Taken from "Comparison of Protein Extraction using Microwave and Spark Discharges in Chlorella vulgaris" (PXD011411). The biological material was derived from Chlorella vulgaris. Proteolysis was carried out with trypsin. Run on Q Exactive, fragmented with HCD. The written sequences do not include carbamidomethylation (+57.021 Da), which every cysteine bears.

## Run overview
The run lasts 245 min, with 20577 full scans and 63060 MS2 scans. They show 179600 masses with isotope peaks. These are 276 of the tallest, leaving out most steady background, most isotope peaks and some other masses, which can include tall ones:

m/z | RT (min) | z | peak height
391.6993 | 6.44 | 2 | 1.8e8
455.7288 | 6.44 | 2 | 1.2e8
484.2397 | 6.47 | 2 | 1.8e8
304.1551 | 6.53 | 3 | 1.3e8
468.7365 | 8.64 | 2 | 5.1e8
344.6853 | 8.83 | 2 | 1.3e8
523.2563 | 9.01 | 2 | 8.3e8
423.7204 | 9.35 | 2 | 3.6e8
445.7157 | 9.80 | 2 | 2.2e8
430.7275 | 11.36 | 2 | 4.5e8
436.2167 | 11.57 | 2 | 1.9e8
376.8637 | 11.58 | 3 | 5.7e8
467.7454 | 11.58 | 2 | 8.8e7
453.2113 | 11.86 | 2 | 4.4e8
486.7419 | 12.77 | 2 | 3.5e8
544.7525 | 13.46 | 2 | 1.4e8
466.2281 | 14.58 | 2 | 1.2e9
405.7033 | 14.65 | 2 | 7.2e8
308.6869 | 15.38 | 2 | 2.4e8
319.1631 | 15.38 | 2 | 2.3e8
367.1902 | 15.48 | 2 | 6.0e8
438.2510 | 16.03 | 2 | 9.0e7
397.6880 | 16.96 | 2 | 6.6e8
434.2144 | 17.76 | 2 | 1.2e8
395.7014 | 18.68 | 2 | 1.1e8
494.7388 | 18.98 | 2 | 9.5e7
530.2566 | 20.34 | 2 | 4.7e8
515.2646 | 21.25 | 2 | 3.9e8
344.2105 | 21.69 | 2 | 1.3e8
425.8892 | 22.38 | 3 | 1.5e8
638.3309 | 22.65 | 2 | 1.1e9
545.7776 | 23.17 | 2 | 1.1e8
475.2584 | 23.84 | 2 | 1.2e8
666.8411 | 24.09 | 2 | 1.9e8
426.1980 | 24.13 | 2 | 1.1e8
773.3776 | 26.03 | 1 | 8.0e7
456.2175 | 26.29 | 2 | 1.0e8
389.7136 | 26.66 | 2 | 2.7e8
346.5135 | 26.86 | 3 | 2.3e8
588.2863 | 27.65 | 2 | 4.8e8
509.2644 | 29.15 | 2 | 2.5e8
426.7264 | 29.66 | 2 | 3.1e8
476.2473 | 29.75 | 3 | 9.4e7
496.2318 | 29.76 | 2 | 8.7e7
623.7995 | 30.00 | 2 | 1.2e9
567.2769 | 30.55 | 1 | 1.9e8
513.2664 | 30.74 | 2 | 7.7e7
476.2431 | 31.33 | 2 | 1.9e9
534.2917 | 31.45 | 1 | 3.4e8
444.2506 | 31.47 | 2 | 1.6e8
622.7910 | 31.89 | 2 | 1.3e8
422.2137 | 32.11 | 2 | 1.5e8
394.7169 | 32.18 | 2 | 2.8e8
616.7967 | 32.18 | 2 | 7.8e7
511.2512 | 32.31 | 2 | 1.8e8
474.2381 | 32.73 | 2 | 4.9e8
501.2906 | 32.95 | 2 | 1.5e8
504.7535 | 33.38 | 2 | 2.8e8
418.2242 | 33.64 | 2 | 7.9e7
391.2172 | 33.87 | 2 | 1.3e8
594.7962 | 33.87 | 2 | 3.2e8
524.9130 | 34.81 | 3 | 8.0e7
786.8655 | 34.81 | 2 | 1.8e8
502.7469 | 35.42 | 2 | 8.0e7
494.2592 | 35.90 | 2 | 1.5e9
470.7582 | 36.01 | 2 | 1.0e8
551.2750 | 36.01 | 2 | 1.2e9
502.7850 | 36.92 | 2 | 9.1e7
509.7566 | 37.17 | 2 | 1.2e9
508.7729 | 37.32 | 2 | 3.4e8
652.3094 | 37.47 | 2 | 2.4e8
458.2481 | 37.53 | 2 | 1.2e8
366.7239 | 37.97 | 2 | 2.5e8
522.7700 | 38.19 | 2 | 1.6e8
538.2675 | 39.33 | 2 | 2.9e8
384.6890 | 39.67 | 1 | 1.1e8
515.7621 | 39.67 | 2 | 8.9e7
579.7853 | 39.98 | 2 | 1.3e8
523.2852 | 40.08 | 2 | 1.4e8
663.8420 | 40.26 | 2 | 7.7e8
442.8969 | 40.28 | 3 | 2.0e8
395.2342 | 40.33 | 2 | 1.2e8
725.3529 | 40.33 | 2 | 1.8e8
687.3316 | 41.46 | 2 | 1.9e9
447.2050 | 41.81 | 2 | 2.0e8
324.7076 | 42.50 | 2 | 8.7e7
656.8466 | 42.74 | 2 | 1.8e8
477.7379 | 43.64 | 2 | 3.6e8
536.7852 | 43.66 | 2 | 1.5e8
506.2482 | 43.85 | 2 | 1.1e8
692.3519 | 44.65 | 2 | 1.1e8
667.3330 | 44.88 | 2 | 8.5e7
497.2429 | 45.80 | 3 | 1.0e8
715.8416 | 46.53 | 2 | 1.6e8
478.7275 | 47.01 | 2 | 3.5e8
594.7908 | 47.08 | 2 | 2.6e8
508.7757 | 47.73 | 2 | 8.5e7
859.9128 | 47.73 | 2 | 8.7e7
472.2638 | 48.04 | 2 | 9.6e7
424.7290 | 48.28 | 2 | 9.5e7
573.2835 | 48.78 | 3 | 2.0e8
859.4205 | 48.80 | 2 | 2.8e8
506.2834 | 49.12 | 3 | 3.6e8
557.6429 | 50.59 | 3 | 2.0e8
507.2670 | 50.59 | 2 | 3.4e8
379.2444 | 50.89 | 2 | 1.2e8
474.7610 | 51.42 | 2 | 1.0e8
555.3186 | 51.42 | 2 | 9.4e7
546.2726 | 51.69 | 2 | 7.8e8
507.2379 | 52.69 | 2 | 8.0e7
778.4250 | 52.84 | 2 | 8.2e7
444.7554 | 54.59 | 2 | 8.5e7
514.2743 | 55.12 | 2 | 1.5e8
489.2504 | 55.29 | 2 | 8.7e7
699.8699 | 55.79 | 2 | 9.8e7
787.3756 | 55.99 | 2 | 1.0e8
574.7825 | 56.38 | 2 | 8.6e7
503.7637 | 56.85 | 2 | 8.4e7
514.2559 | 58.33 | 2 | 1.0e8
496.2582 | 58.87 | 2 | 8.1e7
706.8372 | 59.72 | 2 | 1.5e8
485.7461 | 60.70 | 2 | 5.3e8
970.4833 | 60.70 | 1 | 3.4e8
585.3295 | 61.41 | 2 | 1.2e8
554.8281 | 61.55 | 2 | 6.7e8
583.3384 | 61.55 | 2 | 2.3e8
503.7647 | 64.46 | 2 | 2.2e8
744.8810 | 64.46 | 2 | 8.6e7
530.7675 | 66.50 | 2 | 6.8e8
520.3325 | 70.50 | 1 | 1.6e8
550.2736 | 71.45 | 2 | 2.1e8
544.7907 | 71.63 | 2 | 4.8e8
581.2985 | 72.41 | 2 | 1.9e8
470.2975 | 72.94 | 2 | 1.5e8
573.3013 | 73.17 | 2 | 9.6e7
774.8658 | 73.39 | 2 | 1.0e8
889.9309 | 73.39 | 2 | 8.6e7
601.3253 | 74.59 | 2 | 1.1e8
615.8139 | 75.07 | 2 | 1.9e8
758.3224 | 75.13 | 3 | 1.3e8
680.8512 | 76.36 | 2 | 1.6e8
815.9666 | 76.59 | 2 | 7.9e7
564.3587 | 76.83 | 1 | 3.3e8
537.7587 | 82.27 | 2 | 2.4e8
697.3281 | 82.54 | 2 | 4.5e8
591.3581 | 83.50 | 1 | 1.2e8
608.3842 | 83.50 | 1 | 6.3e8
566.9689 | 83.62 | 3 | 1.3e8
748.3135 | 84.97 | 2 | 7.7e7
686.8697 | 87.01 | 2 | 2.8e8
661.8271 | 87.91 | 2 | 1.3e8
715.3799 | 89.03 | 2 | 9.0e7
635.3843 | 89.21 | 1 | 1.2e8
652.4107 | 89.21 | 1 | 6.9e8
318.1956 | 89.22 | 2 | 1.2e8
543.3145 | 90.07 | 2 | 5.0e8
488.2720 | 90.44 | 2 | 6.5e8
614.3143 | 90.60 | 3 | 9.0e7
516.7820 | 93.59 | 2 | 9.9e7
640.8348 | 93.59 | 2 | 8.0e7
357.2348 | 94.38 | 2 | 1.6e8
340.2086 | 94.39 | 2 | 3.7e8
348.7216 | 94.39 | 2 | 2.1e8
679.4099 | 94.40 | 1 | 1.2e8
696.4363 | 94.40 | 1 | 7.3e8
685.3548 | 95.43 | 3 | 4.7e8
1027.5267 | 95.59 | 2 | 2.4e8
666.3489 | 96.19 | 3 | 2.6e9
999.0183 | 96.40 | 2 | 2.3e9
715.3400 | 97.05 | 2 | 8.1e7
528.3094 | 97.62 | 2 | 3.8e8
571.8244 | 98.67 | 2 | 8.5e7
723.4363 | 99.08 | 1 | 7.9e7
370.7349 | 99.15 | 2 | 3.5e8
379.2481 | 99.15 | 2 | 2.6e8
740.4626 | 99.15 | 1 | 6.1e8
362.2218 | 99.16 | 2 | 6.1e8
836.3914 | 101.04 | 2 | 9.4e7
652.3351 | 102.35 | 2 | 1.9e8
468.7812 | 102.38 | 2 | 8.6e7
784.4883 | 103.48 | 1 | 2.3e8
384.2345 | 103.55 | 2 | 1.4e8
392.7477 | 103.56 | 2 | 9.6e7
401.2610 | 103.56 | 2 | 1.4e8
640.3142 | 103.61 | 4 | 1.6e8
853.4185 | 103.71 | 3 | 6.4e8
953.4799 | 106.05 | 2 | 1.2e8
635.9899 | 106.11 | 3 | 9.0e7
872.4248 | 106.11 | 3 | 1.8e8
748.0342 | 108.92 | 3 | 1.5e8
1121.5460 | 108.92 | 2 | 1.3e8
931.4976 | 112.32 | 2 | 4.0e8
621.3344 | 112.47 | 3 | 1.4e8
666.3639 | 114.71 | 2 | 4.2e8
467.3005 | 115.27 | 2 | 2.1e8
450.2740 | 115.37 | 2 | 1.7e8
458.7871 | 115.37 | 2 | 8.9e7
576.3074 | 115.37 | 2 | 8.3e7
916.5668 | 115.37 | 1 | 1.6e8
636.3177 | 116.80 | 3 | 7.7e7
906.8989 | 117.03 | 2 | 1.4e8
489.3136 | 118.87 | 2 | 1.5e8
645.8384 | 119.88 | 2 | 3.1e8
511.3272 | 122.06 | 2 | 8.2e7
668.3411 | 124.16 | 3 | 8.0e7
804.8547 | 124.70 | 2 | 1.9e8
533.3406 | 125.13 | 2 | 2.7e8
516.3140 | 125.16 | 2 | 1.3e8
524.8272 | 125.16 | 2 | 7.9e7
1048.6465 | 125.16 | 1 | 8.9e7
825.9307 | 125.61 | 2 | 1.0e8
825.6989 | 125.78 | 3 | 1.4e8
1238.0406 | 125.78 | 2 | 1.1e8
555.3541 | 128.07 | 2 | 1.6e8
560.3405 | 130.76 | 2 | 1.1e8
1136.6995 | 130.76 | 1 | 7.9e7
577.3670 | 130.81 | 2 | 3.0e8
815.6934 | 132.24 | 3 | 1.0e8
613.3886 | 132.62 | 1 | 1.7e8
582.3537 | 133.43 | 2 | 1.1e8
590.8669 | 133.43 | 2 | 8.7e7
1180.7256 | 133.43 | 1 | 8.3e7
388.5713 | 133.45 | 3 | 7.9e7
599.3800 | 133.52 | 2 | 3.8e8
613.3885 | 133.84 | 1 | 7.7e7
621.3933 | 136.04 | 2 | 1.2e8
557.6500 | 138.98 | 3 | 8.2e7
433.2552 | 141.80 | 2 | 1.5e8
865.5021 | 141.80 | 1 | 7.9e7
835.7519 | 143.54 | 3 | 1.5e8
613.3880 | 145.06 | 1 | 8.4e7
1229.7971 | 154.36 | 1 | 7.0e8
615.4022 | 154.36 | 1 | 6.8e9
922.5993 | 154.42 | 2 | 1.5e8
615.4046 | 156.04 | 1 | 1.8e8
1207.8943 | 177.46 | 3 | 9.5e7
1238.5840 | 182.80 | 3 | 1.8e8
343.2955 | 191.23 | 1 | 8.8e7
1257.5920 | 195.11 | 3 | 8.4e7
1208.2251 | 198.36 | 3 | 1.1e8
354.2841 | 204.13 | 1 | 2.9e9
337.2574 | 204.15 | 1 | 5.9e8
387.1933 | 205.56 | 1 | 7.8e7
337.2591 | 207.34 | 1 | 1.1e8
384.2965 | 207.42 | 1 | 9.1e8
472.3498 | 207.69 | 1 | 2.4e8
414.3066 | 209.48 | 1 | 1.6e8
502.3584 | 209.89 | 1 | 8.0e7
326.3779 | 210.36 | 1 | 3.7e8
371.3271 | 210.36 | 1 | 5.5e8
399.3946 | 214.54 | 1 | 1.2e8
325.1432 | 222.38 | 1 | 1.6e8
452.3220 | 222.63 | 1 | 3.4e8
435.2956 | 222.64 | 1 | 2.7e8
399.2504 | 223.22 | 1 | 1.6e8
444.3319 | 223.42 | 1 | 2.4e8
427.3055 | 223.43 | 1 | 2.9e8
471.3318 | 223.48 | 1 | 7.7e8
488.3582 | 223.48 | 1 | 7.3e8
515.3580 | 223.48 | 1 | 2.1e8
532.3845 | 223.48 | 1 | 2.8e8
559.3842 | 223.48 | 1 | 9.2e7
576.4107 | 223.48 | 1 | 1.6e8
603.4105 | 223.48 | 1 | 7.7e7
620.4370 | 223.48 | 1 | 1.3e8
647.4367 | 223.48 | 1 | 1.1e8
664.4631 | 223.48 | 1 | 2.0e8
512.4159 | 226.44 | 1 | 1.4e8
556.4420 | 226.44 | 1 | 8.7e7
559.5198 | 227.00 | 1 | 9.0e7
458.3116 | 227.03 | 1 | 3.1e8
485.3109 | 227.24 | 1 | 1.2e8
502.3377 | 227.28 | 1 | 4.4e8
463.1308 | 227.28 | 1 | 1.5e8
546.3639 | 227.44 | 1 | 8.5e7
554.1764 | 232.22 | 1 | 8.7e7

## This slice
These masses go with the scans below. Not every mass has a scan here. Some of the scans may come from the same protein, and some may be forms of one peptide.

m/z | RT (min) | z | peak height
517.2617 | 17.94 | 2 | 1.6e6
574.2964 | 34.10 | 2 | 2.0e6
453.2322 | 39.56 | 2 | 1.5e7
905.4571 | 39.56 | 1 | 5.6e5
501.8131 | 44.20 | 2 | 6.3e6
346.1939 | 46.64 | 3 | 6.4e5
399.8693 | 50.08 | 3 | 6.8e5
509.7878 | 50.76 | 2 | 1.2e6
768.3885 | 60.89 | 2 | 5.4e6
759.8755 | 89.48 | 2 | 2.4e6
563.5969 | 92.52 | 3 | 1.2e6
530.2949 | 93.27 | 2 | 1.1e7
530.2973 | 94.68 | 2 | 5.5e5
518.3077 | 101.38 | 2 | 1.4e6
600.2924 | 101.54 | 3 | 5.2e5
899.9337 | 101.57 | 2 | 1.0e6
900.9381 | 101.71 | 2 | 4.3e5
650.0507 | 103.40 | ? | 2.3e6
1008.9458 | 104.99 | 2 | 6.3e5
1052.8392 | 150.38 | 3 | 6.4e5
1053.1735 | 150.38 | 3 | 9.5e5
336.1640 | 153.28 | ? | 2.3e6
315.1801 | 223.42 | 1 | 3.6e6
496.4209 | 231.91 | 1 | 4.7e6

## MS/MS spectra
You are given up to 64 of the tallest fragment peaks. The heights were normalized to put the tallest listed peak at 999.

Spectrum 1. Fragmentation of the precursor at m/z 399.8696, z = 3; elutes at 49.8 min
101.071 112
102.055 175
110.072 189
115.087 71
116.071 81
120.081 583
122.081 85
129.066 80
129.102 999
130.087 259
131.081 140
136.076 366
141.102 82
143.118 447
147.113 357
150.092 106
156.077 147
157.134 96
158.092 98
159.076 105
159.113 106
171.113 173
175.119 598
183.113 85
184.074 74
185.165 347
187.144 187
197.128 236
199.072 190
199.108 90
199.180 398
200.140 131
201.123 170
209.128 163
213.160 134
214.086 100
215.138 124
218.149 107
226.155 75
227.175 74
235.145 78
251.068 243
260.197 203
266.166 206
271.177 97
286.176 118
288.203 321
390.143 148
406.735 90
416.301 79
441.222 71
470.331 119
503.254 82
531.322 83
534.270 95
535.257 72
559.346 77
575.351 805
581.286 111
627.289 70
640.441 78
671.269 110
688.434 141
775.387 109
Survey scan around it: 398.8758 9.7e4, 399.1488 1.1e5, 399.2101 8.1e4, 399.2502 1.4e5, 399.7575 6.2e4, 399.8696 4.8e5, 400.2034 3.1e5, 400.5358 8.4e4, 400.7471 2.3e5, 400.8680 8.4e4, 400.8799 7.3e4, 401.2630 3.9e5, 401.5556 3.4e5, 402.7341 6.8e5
Call: KFM(ox)EDDKIR (almost certain, 99%)
Source protein: DJ-1/PfpI domain-containing protein (D9Q98_009640, A0A9D4YSL4)
Peak labels: y1+ (175.119) | F immonium (120.081) | y2+ (288.203) | y4++ (266.166) | E immonium (102.055) | y3-NH3++ (200.140) | y6+ (775.387) | y1-NH3+ (158.092) | y2-NH3+ (271.177) | y4+ (531.322) | y8-CH4SO++ (503.254) | y3+ (416.301) | y8++ (535.257)

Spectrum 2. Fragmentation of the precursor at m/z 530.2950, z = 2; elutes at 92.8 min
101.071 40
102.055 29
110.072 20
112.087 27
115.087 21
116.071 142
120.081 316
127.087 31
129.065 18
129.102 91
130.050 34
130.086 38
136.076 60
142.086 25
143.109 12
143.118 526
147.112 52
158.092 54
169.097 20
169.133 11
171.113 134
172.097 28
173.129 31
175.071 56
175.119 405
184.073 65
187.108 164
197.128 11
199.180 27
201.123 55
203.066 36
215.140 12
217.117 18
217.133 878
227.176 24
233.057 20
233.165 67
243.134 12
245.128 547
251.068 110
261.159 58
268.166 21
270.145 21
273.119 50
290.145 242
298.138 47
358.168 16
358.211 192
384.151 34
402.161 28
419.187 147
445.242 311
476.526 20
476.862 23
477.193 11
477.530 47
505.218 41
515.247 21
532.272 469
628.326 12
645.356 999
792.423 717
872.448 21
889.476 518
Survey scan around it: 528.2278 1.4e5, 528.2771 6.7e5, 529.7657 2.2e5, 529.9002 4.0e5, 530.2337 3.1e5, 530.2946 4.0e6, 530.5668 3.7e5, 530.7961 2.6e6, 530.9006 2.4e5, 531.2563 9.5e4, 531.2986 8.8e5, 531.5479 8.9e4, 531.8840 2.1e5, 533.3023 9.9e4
Call: AVPFLLEDR (almost certain, 99%)
Source protein: DJ-1/PfpI domain-containing protein (D9Q98_009640, A0A9D4YSL4)
Peak labels: y5+ (645.356) | int(PF-CO) (217.133) | y6+ (792.423) | int(PF) (245.128) | a2+ (143.118) | y7+ (889.476) | y4+ (532.272) | y1+ (175.119) | F immonium (120.081) | y7++ (445.242) | y2+ (290.145) | int(PFL) (358.211) | y3+ (419.187) | b2+ (171.113) | int(FL-CO) (233.165) | int(FL) (261.159) | y1-NH3+ (158.092) | y2-NH3+ (273.119) | E immonium (102.055) | y3-NH3+ (402.161) | int(LL-CO) (199.180) | R-NH3 immonium (112.087) | int(LL) (227.176) | y7-NH3+ (872.448) | y4-NH3+ (515.247) | b3+ (268.166) | int(LE-CO) (215.140) | int(LE) (243.134) | y5-NH3+ (628.326) | int(VP) (197.128) | int(VP-CO) (169.133)

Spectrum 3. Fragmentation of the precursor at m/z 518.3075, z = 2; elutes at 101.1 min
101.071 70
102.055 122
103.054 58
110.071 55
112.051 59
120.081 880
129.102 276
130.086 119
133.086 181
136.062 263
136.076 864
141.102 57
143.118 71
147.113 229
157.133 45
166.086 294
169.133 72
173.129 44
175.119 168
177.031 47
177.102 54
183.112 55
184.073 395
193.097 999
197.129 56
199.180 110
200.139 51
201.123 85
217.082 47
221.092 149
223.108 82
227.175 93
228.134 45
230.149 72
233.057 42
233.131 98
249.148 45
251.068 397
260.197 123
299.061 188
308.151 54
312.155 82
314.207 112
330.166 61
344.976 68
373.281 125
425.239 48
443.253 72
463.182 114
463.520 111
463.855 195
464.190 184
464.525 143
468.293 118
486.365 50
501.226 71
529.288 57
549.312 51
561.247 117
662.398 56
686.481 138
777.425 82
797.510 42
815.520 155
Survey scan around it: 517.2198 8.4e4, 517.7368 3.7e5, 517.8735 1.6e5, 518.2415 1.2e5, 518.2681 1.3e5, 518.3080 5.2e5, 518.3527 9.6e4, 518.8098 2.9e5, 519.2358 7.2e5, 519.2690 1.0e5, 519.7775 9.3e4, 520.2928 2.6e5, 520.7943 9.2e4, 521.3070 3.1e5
Call: GYESLILLK (almost certain, 99%)
Source protein: Glucosidase 2 subunit beta (D9Q98_002367, A0A9D4TW49)
Peak labels: a2+ (193.097) | Y immonium (136.076) | y1-H2O+ (129.102) | y1+ (147.113) | y7+ (815.520) | b2+ (221.092) | y6+ (686.481) | y3+ (373.281) | y2+ (260.197) | E immonium (102.055) | y1-NH3+ (130.086) | int(SLI) (314.207) | int(ESL-H2O) (312.155) | int(ESLI) (443.253) | int(ESL) (330.166) | y4+ (486.365) | y7-H2O+ (797.510)

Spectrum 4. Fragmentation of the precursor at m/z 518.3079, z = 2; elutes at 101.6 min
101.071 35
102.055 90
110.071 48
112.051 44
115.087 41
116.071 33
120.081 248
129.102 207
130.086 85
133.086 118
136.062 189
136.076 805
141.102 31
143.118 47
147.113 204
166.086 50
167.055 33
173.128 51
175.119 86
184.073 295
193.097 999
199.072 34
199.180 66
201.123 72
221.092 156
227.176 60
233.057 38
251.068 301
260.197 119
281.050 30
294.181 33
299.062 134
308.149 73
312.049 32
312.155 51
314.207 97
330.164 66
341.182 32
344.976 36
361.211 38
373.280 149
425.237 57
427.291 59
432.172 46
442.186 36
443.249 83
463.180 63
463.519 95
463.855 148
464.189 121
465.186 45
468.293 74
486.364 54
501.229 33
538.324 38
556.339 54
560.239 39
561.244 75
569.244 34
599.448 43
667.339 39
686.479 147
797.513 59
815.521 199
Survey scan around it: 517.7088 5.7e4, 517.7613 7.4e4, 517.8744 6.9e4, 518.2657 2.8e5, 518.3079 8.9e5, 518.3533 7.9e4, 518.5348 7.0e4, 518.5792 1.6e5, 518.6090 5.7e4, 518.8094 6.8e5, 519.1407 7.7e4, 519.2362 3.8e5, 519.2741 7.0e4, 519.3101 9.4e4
Same precursor as scan 3. The peaks in common include that scan's b2+, y1+, y2+, y3+, y4+, y6+ and y7+.
Call: GYESLILLK (almost certain, 99%)
Source protein: Glucosidase 2 subunit beta (D9Q98_002367, A0A9D4TW49)
Peak labels: a2+ (193.097) | Y immonium (136.076) | y1-H2O+ (129.102) | y1+ (147.113) | y7+ (815.521) | b2+ (221.092) | y3+ (373.280) | y6+ (686.479) | y2+ (260.197) | int(SLI) (314.207) | E immonium (102.055) | y1-NH3+ (130.086) | int(ESLI) (443.249) | int(SL) (201.123) | int(ESL) (330.164) | int(LI-CO) (199.180) | int(LI) (227.176) | int(SLIL) (427.291) | y7-H2O+ (797.513) | y4+ (486.364) | int(SL-CO) (173.128) | int(ESL-H2O) (312.155) | y5+ (599.448)

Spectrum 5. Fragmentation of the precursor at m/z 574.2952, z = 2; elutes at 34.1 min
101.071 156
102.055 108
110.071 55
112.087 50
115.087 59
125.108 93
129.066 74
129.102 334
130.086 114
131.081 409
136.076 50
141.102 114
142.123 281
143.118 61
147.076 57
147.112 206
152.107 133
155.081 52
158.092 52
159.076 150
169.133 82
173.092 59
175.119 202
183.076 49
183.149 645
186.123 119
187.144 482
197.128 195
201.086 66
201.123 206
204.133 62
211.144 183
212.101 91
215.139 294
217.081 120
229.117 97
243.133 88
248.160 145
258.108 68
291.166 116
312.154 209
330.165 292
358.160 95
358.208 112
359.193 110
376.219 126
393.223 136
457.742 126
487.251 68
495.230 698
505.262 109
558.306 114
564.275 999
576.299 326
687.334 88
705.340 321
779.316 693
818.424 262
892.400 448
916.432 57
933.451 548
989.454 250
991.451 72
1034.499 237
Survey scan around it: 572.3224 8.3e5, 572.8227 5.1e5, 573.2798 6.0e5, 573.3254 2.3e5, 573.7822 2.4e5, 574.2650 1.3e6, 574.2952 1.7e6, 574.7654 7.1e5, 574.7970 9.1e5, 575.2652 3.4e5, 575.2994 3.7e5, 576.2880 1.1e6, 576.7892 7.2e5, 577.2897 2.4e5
Call: LTDLEAEQTK (almost certain, 99%)
Source protein: Glucosidase 2 subunit beta (D9Q98_002367, A0A9D4TW49)
Peak labels: y8+ (933.451) | a2+ (187.144) | y1-H2O+ (129.102) | y5+ (576.299) | y6+ (705.340) | b2+ (215.139) | b3+ (330.165) | y7+ (818.424) | y9+ (1034.499) | b3-H2O+ (312.154) | y1+ (147.112) | b2-H2O+ (197.128) | Q immonium (101.071) | y2+ (248.160) | y3+ (376.219) | y1-NH3+ (130.086) | y3-H2O+ (358.208) | y3-NH3+ (359.193) | y4+ (505.262) | E immonium (102.055) | int(DLE) (358.160) | y6-H2O+ (687.334) | y4-H2O+ (487.251) | y8-NH3+ (916.432)

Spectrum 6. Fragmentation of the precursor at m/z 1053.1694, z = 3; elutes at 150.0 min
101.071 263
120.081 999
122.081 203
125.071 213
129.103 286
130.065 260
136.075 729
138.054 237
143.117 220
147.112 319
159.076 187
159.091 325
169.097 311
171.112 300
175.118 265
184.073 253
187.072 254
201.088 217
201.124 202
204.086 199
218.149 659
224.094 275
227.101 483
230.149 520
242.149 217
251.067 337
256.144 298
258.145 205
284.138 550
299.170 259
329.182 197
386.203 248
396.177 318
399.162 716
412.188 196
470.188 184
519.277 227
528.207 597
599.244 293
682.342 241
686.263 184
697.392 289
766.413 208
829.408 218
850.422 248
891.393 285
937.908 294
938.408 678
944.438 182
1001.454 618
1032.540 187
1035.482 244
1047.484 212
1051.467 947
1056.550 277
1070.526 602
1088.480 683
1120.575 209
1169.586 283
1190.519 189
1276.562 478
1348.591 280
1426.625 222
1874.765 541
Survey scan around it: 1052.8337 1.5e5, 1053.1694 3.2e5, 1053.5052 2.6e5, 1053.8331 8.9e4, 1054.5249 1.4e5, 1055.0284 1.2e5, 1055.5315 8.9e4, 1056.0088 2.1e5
Call: GLQVDIASISGGAIPWDEASTSGDFYTAEAK via the M+1 peak (highly likely, 90%)
Source protein: DJ-1/PfpI domain-containing protein (D9Q98_009640, A0A9D4YSL4)
Peak labels: F immonium (120.081) | Y immonium (136.075) | int(PWD) (399.162) | y10+ (1088.480) | y17++ 13C (938.408) | y2+ (218.149) | y9+ (1001.454) | int(PWDE) (528.207) | y12+ (1276.562) | W immonium (159.091) | y1+ (147.112) | b2+ (171.112) | y17++ (937.908) | int(PWDEA) (599.244) | b7+ (697.392) | y1-H2O+ (129.103) | Q immonium (101.071) | b3+ (299.170) | y6+ (682.342) | y5+ (519.277) | a2+ (143.117) | y7+ (829.408) | int(GAI) (242.149) | b8-H2O+ (766.413) | int(ISG) (258.145) | y2-NH3+ (201.124) | y3-H2O+ (329.182) | int(FYT) (412.188) | y8+ (944.438)

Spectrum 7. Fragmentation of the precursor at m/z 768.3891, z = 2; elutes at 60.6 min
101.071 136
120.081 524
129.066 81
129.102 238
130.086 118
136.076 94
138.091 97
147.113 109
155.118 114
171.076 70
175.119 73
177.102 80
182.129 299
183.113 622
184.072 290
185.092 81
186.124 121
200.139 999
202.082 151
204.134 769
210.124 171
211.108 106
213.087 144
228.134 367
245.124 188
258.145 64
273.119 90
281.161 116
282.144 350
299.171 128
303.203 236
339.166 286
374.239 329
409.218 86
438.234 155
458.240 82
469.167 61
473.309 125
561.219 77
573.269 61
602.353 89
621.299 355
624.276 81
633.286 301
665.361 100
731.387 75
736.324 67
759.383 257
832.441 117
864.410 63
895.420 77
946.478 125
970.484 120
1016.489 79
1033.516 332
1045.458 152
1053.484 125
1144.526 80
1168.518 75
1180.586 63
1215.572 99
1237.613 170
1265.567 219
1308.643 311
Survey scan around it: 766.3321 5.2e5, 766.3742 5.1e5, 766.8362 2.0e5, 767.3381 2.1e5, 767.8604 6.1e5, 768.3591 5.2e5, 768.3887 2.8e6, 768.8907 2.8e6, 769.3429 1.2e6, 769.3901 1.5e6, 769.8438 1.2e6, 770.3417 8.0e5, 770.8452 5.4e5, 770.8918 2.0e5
Call: QVAGFSNTEEVAVGK (almost certain, 99%)
Source protein: DJ-1/PfpI domain-containing protein (D9Q98_009640, A0A9D4YSL4)
Peak labels: a2+ (200.139) | y2+ (204.134) | F immonium (120.081) | b2+ (228.134) | b3-NH3+ (282.144) | y10+ (1033.516) | y4+ (374.239) | y13+ (1308.643) | int(SN-H2O) (184.072) | b4-NH3+ (339.166) | parent-H2O++ (759.383) | y1-H2O+ (129.102) | y3+ (303.203) | b2-H2O+ (210.124) | y12+ (1237.613) | b10-H2O+ (1045.458) | int(SN) (202.082) | a1+ (101.071) | b3+ (299.171) | y5+ (473.309) | y9+ (946.478) | y2-H2O+ (186.124) | y1-NH3+ (130.086) | y8+ (832.441) | b3-H2O+ (281.161) | y1+ (147.113) | b2-NH3+ (211.108) | b12-H2O+ (1215.572) | y6+ (602.353) | int(AG) (129.066) | b11-H2O+ (1144.526) | y10-NH3+ (1016.489) | y7+ (731.387) | y11+ (1180.586) | b6-NH3+ (573.269)

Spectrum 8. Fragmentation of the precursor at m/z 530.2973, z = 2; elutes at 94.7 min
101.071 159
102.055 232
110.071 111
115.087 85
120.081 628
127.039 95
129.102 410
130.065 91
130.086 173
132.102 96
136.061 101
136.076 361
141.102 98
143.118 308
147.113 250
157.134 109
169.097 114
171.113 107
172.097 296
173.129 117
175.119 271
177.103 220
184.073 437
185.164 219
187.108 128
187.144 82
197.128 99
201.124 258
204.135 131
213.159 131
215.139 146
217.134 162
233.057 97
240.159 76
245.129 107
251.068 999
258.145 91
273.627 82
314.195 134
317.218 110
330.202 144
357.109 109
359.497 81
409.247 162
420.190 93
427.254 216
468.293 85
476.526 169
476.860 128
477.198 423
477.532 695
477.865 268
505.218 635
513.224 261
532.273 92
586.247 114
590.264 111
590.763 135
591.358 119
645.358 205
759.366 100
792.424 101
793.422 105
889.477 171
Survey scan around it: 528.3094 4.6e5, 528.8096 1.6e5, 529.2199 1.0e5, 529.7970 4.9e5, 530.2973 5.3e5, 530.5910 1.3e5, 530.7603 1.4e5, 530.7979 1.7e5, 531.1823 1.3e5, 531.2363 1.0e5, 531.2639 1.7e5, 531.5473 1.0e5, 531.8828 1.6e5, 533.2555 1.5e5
The same precursor as scan 2, but 2 min later. Shared peaks include that scan's b2+, y1+, y4+, y5+, y6+ and y7+.
Call: AVPFLLEDR (highly likely, 90%)
Source protein: DJ-1/PfpI domain-containing protein (D9Q98_009640, A0A9D4YSL4)
Peak labels: F immonium (120.081) | a2+ (143.118) | y1+ (175.119) | E immonium (102.055) | y5+ (645.358) | y7+ (889.477) | b2+ (171.113) | y6+ (792.424) | y4+ (532.273)

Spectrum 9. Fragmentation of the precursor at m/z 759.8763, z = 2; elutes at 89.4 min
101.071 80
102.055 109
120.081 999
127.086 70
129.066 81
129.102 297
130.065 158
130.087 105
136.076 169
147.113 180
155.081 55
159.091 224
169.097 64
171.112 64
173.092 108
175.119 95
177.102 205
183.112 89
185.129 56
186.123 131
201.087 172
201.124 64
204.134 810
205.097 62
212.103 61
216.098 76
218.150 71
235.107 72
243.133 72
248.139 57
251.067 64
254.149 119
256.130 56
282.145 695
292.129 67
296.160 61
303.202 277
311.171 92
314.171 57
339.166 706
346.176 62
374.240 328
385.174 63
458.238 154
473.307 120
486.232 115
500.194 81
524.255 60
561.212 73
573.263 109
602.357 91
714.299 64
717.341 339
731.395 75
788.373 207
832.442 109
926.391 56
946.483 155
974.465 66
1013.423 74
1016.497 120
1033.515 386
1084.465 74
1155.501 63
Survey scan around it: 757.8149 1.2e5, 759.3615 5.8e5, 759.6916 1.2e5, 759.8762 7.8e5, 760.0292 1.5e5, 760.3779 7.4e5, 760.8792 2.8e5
Relative to scan 7, this peptide measures about 17.03 Da lighter. Recurring here: scan 7's y2+, y3+, y4+, y5+, y7+, y8+, y9+ and y10+. Shifted by that mass: that scan's b3+ to 282.145.
Call: (pyro)-QVAGFSNTEEVAVGK (almost certain, 99%)
Source protein: DJ-1/PfpI domain-containing protein (D9Q98_009640, A0A9D4YSL4)
Peak labels: F immonium (120.081) | y2+ (204.134) | b4+ (339.166) | b3+ (282.145) | y10+ (1033.515) | y4+ (374.240) | y1-H2O+ (129.102) | y3+ (303.202) | int(GF-CO) (177.102) | y1+ (147.113) | y9+ (946.483) | a5+ (458.238) | y2-H2O+ (186.123) | y5+ (473.307) | y10-NH3+ (1016.497) | a3+ (254.149) | b5+ (486.232) | y8+ (832.442) | E immonium (102.055) | b6+ (573.263) | y1-NH3+ (130.087) | a4+ (311.171) | a2+ (183.112) | int(AG) (129.066) | Q immonium (101.071) | int(NT) (216.098) | y7+ (731.395) | int(FS) (235.107) | int(GFS) (292.129) | int(VA) (171.112) | int(GF) (205.097)

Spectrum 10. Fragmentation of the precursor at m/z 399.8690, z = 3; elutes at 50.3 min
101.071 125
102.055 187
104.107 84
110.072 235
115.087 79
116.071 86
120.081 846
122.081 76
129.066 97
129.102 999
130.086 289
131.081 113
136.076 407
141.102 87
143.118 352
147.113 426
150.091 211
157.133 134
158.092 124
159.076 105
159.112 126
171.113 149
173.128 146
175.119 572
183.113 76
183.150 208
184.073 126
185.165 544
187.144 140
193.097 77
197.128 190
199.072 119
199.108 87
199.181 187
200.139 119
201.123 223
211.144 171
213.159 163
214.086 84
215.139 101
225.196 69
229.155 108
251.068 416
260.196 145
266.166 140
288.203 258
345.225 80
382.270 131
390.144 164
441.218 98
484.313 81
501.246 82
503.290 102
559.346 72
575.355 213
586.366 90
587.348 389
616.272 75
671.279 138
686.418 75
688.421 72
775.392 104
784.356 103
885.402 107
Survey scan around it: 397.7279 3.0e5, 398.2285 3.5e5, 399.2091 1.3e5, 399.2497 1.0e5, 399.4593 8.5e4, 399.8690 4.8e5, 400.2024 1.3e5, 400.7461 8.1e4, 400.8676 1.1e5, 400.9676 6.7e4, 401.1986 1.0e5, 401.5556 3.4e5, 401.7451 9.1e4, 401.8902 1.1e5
The same precursor as scan 1. The peaks in common include scan 1's y1+, y2+, y4++ and y6+.
Call: KFM(ox)EDDKIR (almost certain, 99%)
Source protein: DJ-1/PfpI domain-containing protein (D9Q98_009640, A0A9D4YSL4)
Peak labels: F immonium (120.081) | y1+ (175.119) | y2+ (288.203) | E immonium (102.055) | y4++ (266.166) | y1-NH3+ (158.092) | y3-NH3++ (200.139) | y6+ (775.392)

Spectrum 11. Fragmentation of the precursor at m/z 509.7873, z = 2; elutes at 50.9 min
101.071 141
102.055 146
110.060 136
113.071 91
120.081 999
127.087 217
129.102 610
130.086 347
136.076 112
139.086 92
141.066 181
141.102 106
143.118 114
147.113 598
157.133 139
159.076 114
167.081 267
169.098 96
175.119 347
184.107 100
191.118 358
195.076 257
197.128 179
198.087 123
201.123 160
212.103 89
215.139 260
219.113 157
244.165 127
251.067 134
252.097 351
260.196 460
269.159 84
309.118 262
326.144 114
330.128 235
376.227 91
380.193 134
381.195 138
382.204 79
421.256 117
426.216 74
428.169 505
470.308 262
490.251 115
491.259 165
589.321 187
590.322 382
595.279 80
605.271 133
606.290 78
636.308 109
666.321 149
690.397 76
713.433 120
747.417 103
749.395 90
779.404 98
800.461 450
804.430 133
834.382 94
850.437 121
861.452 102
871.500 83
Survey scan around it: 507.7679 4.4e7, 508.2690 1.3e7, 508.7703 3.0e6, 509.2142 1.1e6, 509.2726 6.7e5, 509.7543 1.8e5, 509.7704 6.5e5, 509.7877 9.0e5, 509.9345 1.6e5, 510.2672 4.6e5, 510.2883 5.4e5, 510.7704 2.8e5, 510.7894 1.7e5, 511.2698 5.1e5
Call: FASGSVPVVR (almost certain, 99%)
Source protein: Proteasome subunit beta (D9Q98_002890, A0A9D4TVJ8)
Peak labels: F immonium (120.081) | y8+ (800.461) | a2+ (191.118) | y1+ (175.119) | y4+ (470.308) | b2+ (219.113) | y7+ (713.433) | y9+ (871.500)

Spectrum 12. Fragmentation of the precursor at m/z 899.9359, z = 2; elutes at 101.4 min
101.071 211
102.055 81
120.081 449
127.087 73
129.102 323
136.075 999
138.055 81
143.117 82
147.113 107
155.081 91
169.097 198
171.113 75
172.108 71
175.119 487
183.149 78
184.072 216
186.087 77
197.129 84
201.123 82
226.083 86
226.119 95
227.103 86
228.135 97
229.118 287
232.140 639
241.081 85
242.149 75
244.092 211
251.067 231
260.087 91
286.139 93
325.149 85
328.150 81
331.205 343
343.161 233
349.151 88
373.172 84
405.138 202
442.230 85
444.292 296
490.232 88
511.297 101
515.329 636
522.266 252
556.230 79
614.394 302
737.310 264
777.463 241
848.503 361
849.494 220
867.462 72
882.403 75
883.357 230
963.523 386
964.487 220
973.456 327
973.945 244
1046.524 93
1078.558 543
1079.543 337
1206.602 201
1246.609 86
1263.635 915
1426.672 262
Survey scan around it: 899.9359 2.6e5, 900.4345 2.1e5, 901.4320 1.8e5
Call: LDGSYGQDDAYVALVGR (almost certain, 99%)
Source protein: Glucosidase 2 subunit beta (D9Q98_002367, A0A9D4TW49)
Peak labels: Y immonium (136.075) | y12+ (1263.635) | y2+ (232.140) | y5+ (515.329) | y10+ (1078.558) | y1+ (175.119) | y9+ (963.523) | y8+ (848.503) | y3+ (331.205) | y6+ (614.394) | y4+ (444.292) | b2+ (229.118) | y13+ (1426.672) | y7+ (777.463) | Q immonium (101.071) | int(QD) (244.092) | y11+ (1206.602) | b3+ (286.139) | int(DGS) (260.087) | int(YGQ) (349.151) | y12-NH3+ (1246.609) | b4+ (373.172) | int(VA-CO) (143.117) | a2+ (201.123) | int(GQ) (186.087) | int(VA) (171.113)

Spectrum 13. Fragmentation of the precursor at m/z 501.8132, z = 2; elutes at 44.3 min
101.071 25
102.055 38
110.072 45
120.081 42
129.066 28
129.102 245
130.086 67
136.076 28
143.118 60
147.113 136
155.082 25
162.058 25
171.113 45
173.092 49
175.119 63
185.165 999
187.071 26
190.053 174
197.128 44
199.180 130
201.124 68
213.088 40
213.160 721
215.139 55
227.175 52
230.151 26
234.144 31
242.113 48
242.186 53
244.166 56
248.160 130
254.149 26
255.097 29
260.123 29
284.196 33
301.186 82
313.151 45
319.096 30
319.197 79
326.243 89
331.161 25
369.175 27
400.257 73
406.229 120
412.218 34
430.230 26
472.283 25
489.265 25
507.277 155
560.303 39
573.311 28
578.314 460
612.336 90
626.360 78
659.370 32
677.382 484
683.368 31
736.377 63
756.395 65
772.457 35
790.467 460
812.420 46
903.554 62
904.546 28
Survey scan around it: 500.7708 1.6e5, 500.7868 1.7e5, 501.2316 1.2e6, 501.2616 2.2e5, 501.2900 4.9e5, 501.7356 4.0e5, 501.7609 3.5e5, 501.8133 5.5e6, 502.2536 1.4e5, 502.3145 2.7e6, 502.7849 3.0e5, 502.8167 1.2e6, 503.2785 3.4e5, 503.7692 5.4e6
Call: VLIVATSATK (almost certain, 99%)
Source protein: DJ-1/PfpI domain-containing protein (D9Q98_009640, A0A9D4YSL4)
Peak labels: a2+ (185.165) | b2+ (213.160) | y7+ (677.382) | y8+ (790.467) | y6+ (578.314) | y1-H2O+ (129.102) | y5+ (507.277) | y1+ (147.113) | int(LI-CO) (199.180) | y2+ (248.160) | y4+ (406.229) | b3+ (326.243) | y3-H2O+ (301.186) | y3+ (319.197) | y1-NH3+ (130.086) | y9+ (903.554) | int(VA-CO) (143.118) | int(LI) (227.175) | int(AT) (173.092) | int(ATS-H2O) (242.113) | int(VA) (171.113) | y6-H2O+ (560.303) | y8-H2O+ (772.457) | int(IVA) (284.196) | y7-H2O+ (659.370) | int(ATS) (260.123) | y2-H2O+ (230.151) | int(AT-H2O) (155.082) | y5-H2O+ (489.265) | int(ATSA) (331.161)

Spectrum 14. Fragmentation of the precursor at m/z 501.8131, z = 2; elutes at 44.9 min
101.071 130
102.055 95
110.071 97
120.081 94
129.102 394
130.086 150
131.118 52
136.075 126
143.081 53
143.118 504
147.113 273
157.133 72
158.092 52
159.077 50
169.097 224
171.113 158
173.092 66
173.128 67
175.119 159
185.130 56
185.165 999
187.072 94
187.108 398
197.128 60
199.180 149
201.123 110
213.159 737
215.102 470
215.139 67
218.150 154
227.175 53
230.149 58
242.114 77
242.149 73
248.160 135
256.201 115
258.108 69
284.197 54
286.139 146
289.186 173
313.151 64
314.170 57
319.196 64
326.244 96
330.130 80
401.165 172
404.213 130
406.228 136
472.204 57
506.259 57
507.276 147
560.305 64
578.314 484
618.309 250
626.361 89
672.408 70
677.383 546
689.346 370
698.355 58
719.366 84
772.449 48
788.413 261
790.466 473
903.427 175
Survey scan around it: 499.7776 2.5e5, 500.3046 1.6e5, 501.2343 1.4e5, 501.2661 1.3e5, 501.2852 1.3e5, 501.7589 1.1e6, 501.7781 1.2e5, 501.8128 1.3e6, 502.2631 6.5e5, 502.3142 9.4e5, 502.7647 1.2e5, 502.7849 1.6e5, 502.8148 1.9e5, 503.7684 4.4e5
Same precursor as scan 13. Recurring here: scan 13's y1+, y2+, y3+, y4+, y5+, y6+, y7+ and y8+.
Call: VLIVATSATK (almost certain, 99%)
Source protein: DJ-1/PfpI domain-containing protein (D9Q98_009640, A0A9D4YSL4)
Peak labels: a2+ (185.165) | b2+ (213.159) | y7+ (677.383) | y6+ (578.314) | y8+ (790.466) | y1-H2O+ (129.102) | y1+ (147.113) | y1-NH3+ (130.086) | y5+ (507.276) | y4+ (406.228) | y2+ (248.160) | b3+ (326.244) | y6-H2O+ (560.305) | y3+ (319.196) | y2-H2O+ (230.149) | int(IVA) (284.197) | y8-H2O+ (772.449)
Another precursor seems to contribute: VDVADVDAAK [z=2] - b2+ (215.102) | y2+ (218.150) | y3+ (289.186) | b3+ (314.170) | y4+ (404.213) | y6+ (618.309) | y7+ (689.346) | y8+ (788.413)

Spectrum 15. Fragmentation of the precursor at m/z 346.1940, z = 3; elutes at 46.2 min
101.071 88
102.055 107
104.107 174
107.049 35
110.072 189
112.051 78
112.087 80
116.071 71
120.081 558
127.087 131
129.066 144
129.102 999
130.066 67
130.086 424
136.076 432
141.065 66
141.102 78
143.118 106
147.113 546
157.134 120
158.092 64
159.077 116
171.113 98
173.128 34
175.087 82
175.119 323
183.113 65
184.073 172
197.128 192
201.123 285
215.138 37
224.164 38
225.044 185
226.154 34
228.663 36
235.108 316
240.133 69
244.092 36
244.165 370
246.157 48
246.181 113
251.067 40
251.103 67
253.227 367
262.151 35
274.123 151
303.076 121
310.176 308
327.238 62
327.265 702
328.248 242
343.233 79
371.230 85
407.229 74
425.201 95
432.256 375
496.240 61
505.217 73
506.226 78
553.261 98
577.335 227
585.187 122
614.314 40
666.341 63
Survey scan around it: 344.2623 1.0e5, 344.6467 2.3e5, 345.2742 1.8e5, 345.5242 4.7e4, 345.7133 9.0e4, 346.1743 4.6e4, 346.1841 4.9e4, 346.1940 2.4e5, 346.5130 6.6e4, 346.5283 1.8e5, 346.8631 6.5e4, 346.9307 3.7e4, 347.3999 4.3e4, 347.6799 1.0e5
Call: IKELGADYK (almost certain, 99%)
Source protein: DJ-1/PfpI domain-containing protein (D9Q98_009640, A0A9D4YSL4)
Peak labels: y1-H2O+ (129.102) | y1+ (147.113) | Y immonium (136.076) | y1-NH3+ (130.086) | y2+ (310.176) | E immonium (102.055) | y5+ (553.261) | y3+ (425.201) | b3+ (371.230) | a3+ (343.233) | y6+ (666.341) | y4+ (496.240) | int(GAD) (244.092)

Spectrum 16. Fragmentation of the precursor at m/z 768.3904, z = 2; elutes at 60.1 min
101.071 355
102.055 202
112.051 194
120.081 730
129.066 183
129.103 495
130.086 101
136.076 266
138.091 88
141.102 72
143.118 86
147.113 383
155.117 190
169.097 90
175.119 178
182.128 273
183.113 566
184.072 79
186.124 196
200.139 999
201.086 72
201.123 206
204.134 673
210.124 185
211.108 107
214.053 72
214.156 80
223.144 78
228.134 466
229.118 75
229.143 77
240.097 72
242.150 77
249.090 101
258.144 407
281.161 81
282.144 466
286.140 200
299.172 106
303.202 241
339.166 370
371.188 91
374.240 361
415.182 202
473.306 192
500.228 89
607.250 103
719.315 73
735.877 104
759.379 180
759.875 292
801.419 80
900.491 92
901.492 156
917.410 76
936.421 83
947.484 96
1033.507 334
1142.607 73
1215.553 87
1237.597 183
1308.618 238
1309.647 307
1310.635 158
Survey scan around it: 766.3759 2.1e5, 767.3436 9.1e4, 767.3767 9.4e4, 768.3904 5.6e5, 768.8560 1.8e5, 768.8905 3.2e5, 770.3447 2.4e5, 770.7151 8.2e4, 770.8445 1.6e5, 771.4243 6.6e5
The same precursor as scan 7. Shared peaks include that scan's y1+, y2+, y3+, y4+, y5+, y10+, y12+ and y13+.
Call: QVAGFSNTEEVAVGK (almost certain, 99%)
Source protein: DJ-1/PfpI domain-containing protein (D9Q98_009640, A0A9D4YSL4)
Peak labels: a2+ (200.139) | F immonium (120.081) | y2+ (204.134) | y1-H2O+ (129.103) | b2+ (228.134) | b3-NH3+ (282.144) | y1+ (147.113) | b4-NH3+ (339.166) | y4+ (374.240) | a1+ (101.071) | y10+ (1033.507) | parent-NH3++ (759.875) | y3+ (303.202) | y13+ (1308.618) | int(EV-CO) (201.123) | E immonium (102.055) | y2-H2O+ (186.124) | y5+ (473.306) | b2-H2O+ (210.124) | y12+ (1237.597) | int(AG) (129.066) | parent-H2O++ (759.379) | b2-NH3+ (211.108) | b3+ (299.172) | y1-NH3+ (130.086) | b12-H2O+ (1215.553) | b3-H2O+ (281.161) | b9-NH3+ (917.410) | int(EV) (229.118)

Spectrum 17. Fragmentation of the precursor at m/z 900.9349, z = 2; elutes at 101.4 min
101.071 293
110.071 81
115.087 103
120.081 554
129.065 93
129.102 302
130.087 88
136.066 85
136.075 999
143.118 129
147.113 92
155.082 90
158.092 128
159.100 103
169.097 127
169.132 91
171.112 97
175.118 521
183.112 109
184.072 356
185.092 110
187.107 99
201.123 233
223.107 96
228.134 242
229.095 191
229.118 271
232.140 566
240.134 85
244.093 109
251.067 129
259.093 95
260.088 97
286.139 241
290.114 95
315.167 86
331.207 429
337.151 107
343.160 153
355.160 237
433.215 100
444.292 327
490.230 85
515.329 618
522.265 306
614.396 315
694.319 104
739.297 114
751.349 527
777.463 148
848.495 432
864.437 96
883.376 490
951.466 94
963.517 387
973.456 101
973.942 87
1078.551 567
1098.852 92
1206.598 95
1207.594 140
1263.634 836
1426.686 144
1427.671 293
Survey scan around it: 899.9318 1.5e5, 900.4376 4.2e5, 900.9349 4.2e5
Call: LDGSYGQDDAYVALVGR via the M+2 peak (almost certain, 99%)
Source protein: Glucosidase 2 subunit beta (D9Q98_002367, A0A9D4TW49)
Peak labels: Y immonium (136.075) | y12+ (1263.634) | y5+ (515.329) | y10+ (1078.551) | y2+ (232.140) | y1+ (175.118) | y8+ (848.495) | y3+ (331.207) | y9+ (963.517) | y4+ (444.292) | y6+ (614.396) | Q immonium (101.071) | b2+ (229.118) | b3+ (286.139) | b4-H2O+ (355.160) | a2+ (201.123) | y7+ (777.463) | y13+ (1426.686) | y11+ 13C (1207.594) | int(VA-CO) (143.118) | y1-NH3+ (158.092) | int(QD) (244.093) | int(DGS) (260.088) | int(VA) (171.112) | y11+ (1206.598)

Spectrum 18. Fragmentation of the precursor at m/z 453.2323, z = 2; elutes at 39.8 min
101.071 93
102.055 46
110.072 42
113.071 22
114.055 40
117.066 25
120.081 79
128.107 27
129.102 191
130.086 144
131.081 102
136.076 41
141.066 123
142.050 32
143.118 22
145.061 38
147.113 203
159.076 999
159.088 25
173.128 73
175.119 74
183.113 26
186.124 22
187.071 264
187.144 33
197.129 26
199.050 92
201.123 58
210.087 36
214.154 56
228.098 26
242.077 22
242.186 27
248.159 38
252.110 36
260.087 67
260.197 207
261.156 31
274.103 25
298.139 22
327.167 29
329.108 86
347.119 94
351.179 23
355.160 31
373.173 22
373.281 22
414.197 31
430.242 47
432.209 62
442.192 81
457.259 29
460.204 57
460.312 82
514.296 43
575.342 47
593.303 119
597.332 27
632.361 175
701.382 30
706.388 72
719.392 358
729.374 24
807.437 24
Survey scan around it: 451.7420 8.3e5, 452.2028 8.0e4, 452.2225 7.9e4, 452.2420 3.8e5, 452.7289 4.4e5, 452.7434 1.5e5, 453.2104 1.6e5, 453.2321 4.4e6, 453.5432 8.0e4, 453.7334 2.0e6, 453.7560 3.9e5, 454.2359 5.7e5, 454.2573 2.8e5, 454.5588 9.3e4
Call: DASGDSILK (almost certain, 99%)
Source protein: DJ-1/PfpI domain-containing protein (D9Q98_009640, A0A9D4YSL4)
Peak labels: a2+ (159.076) | y7+ (719.392) | b2+ (187.071) | y2+ (260.197) | y1+ (147.113) | y1-H2O+ (129.102) | y6+ (632.361) | y1-NH3+ (130.086) | int(SGDS) (347.119) | y4+ (460.312) | int(SI-CO) (173.128) | int(SGD) (260.087) | int(SI) (201.123) | y5+ (575.342) | int(SG) (145.061) | y7-H2O+ (701.382) | y2-H2O+ (242.186) | int(SI-H2O) (183.113) | b3+ (274.103) | int(SG-CO) (117.066) | int(SGD-H2O) (242.077) | int(GDSI) (373.173) | y3+ (373.281)

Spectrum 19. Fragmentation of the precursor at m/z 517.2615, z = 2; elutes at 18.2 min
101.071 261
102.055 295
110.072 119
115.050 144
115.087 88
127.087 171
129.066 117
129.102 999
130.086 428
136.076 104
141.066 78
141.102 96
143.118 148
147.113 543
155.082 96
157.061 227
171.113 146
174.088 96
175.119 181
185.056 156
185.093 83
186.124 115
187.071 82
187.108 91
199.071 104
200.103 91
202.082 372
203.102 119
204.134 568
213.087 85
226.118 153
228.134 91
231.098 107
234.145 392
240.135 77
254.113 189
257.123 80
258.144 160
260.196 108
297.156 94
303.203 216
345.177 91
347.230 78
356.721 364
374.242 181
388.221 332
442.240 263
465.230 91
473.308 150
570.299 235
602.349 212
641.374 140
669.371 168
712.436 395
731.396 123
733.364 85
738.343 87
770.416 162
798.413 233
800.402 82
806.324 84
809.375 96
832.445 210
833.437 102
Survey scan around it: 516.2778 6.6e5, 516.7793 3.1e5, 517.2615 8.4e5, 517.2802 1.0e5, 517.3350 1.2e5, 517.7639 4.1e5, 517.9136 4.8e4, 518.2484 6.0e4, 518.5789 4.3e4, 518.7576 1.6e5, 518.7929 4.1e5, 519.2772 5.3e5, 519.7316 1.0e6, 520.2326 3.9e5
Relative to scan 7, this peptide measures about 502.26 Da lighter. The peaks in common include that scan's y1+, y2+, y3+, y4+, y5+, y6+, y7+ and y8+.
Call: SNTEEVAVGK (almost certain, 99%)
Source protein: DJ-1/PfpI domain-containing protein (D9Q98_009640, A0A9D4YSL4)
Peak labels: y1-H2O+ (129.102) | y2+ (204.134) | y1+ (147.113) | y1-NH3+ (130.086) | b2+ (202.082) | E immonium (102.055) | y3+ (303.203) | y6+ (602.349) | y8+ (832.445) | y4+ (374.242) | b2-NH3+ (185.056) | y5+ (473.308) | y7+ (731.396) | y2-H2O+ (186.124) | a2+ (174.088) | y9-NH3++ (465.230) | y2-NH3+ (187.108) | int(AVG) (228.134)

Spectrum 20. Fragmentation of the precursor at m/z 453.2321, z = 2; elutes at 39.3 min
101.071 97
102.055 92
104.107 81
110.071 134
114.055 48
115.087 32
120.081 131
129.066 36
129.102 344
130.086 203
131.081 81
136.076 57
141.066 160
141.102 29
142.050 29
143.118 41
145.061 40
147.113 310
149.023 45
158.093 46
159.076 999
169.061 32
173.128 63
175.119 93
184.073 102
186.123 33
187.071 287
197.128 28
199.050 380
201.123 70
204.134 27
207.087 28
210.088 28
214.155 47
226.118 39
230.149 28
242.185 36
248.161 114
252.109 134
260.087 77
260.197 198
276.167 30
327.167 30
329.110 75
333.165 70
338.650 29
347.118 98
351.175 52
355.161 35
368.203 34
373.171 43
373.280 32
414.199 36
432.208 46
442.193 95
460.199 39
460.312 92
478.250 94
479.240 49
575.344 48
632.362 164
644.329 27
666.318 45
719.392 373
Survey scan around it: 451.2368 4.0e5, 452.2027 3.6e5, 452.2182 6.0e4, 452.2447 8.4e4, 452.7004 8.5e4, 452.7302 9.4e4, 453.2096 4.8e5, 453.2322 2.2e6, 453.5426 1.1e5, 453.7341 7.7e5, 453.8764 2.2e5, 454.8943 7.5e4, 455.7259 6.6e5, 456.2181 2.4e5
The same precursor as scan 18. The peaks in common include that scan's b2+, y1+, y2+, y3+, y4+, y5+, y6+ and y7+.
Call: DASGDSILK (almost certain, 99%)
Source protein: DJ-1/PfpI domain-containing protein (D9Q98_009640, A0A9D4YSL4)
Peak labels: a2+ (159.076) | y7+ (719.392) | y1-H2O+ (129.102) | y1+ (147.113) | b2+ (187.071) | y1-NH3+ (130.086) | y2+ (260.197) | y6+ (632.362) | int(SGDS) (347.118) | y4+ (460.312) | int(SGD) (260.087) | int(SI) (201.123) | int(SI-CO) (173.128) | y5+ (575.344) | int(GDSI) (373.171) | int(SG) (145.061) | y2-H2O+ (242.185) | b2-H2O+ (169.061) | y3+ (373.280)

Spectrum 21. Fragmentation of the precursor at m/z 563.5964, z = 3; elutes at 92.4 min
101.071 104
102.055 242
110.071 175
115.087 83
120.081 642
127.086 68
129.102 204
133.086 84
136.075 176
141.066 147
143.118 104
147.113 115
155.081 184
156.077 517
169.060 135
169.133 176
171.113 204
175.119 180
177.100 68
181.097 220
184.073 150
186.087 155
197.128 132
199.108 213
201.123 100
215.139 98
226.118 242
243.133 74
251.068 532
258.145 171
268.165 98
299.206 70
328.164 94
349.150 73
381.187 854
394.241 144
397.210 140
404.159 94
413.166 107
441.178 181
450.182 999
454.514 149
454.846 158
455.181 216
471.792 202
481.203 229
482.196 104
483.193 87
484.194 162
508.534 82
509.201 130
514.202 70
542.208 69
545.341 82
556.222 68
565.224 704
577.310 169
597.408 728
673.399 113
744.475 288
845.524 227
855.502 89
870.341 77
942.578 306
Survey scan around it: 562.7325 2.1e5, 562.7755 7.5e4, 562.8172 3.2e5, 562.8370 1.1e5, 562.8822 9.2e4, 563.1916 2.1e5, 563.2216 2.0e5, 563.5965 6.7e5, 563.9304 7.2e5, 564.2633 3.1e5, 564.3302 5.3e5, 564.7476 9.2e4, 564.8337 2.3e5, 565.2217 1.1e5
Call: no peptide assigned

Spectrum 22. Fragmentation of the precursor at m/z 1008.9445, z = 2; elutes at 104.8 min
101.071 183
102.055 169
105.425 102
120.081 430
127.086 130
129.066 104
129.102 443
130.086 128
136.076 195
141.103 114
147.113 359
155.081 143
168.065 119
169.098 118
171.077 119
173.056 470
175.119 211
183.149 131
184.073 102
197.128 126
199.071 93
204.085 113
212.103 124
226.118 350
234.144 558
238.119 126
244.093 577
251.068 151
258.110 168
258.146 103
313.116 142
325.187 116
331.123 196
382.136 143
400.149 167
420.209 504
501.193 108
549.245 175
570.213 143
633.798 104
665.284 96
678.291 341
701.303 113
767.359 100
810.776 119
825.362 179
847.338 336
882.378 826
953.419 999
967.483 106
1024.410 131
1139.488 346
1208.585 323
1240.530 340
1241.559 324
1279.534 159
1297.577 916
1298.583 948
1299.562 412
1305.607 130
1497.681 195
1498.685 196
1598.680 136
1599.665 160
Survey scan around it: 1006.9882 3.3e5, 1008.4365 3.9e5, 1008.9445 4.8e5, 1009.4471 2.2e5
Call: DGASSTSLGTWAGFEEGESK via the M+1 peak (almost certain, 99%)
Source protein: Glucosidase 2 subunit beta (D9Q98_002367, A0A9D4TW49)
Peak labels: y9+ (953.419) | y12+ 13C (1298.583) | y12+ (1297.577) | y8+ (882.378) | b3+ (244.093) | y2+ (234.144) | y4+ (420.209) | b2+ (173.056) | y1-H2O+ (129.102) | F immonium (120.081) | y1+ (147.113) | y10+ (1139.488) | y6+ (678.291) | y11+ (1240.530) | b4+ (331.123) | y14+ 13C (1498.685) | y14+ (1497.681) | int(GA-CO) (101.071) | y7+ (825.362) | y5+ (549.245) | E immonium (102.055) | b5-H2O+ (400.149) | y12-H2O+ (1279.534) | b4-H2O+ (313.116) | y1-NH3+ (130.086) | b8-H2O+ (701.303) | b6-H2O+ (501.193) | int(GA) (129.066) | int(SLG) (258.146)

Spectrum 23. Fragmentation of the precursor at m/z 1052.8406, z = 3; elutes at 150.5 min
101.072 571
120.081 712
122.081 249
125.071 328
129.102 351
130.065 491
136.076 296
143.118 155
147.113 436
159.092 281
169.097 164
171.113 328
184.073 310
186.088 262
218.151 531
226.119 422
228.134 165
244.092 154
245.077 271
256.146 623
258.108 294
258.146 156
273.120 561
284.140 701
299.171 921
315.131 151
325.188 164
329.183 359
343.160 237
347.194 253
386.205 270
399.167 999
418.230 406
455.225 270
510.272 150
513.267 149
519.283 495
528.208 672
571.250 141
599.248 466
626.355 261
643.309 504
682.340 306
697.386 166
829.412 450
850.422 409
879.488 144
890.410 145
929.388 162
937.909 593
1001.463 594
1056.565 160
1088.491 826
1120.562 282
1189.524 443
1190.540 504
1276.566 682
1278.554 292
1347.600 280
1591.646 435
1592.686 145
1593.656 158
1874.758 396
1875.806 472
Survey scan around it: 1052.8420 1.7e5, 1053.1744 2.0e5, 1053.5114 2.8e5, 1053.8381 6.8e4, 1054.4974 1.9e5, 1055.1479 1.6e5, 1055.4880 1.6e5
Call: GLQVDIASISGGAIPWDEASTSGDFYTAEAK (almost certain, 99%)
Source protein: DJ-1/PfpI domain-containing protein (D9Q98_009640, A0A9D4YSL4)
Peak labels: int(PWD) (399.167) | b3+ (299.171) | y10+ (1088.491) | F immonium (120.081) | int(PW) (284.140) | y12+ (1276.566) | int(PWDE) (528.208) | int(PW-CO) (256.146) | y9+ (1001.463) | y17++ (937.909) | Q immonium (101.072) | int(SGGA) (273.120) | y2+ (218.151) | y5+ (519.283) | int(PWDEA) (599.248) | y7+ (829.412) | y11+ (1189.524) | y1+ (147.113) | y4+ (418.230) | y3-H2O+ (329.183) | y1-H2O+ (129.102) | b2+ (171.113) | y6+ (682.340) | Y immonium (136.076) | W immonium (159.092) | y13+ (1347.600) | int(DE) (245.077) | int(GGA) (186.088) | b6+ (626.355) | y3+ (347.194) | int(QVD) (343.160) | b7+ (697.386) | int(QV) (228.134) | y17-NH3++ (929.388) | int(ISG) (258.146) | a2+ (143.118) | b5+ (513.267) | b9-H2O+ (879.488)

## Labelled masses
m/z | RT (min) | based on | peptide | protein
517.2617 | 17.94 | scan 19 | SNTEEVAVGK | DJ-1/PfpI domain-containing protein (A0A9D4YSL4)
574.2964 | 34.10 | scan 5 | LTDLEAEQTK | Glucosidase 2 subunit beta (A0A9D4TW49)
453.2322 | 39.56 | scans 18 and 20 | DASGDSILK | DJ-1/PfpI domain-containing protein (A0A9D4YSL4)
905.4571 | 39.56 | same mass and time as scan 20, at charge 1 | DASGDSILK | DJ-1/PfpI domain-containing protein (A0A9D4YSL4)
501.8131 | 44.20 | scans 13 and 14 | VLIVATSATK | DJ-1/PfpI domain-containing protein (A0A9D4YSL4)
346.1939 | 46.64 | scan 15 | IKELGADYK | DJ-1/PfpI domain-containing protein (A0A9D4YSL4)
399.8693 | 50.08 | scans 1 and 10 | KFM(ox)EDDKIR | DJ-1/PfpI domain-containing protein (A0A9D4YSL4)
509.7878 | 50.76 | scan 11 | FASGSVPVVR | Proteasome subunit beta (A0A9D4TVJ8)
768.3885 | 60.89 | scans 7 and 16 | QVAGFSNTEEVAVGK | DJ-1/PfpI domain-containing protein (A0A9D4YSL4)
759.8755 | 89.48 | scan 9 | (pyro)-QVAGFSNTEEVAVGK | DJ-1/PfpI domain-containing protein (A0A9D4YSL4)
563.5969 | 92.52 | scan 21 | unknown | -
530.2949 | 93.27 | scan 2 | AVPFLLEDR | DJ-1/PfpI domain-containing protein (A0A9D4YSL4)
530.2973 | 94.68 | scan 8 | AVPFLLEDR | DJ-1/PfpI domain-containing protein (A0A9D4YSL4)
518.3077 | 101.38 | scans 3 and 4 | GYESLILLK | Glucosidase 2 subunit beta (A0A9D4TW49)
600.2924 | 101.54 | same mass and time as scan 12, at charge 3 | LDGSYGQDDAYVALVGR | Glucosidase 2 subunit beta (A0A9D4TW49)
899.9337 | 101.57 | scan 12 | LDGSYGQDDAYVALVGR | Glucosidase 2 subunit beta (A0A9D4TW49)
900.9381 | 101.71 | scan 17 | LDGSYGQDDAYVALVGR via the M+2 peak | Glucosidase 2 subunit beta (A0A9D4TW49)
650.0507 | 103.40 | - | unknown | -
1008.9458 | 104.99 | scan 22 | DGASSTSLGTWAGFEEGESK via the M+1 peak | Glucosidase 2 subunit beta (A0A9D4TW49)
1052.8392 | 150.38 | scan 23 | GLQVDIASISGGAIPWDEASTSGDFYTAEAK | DJ-1/PfpI domain-containing protein (A0A9D4YSL4)
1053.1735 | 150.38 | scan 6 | GLQVDIASISGGAIPWDEASTSGDFYTAEAK via the M+1 peak | DJ-1/PfpI domain-containing protein (A0A9D4YSL4)
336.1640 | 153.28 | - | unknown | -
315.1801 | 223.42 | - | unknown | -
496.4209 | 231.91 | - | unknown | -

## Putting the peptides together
- Scans 1, 2, 6, 7, 8, 9, 10, 13, 14, 15, 16, 18, 19, 20 and 23: 8 peptides of DJ-1/PfpI domain-containing protein (D9Q98_009640, A0A9D4YSL4). These scans cover residues 5-14, 39-78, 147-155, 158-172 and 175-192 of its 229 residues.
- Scans 3, 4, 5, 12, 17 and 22: 4 peptides of Glucosidase 2 subunit beta (D9Q98_002367, A0A9D4TW49). These scans cover residues 127-135, 515-524, 529-545 and 568-587 of its 679 residues.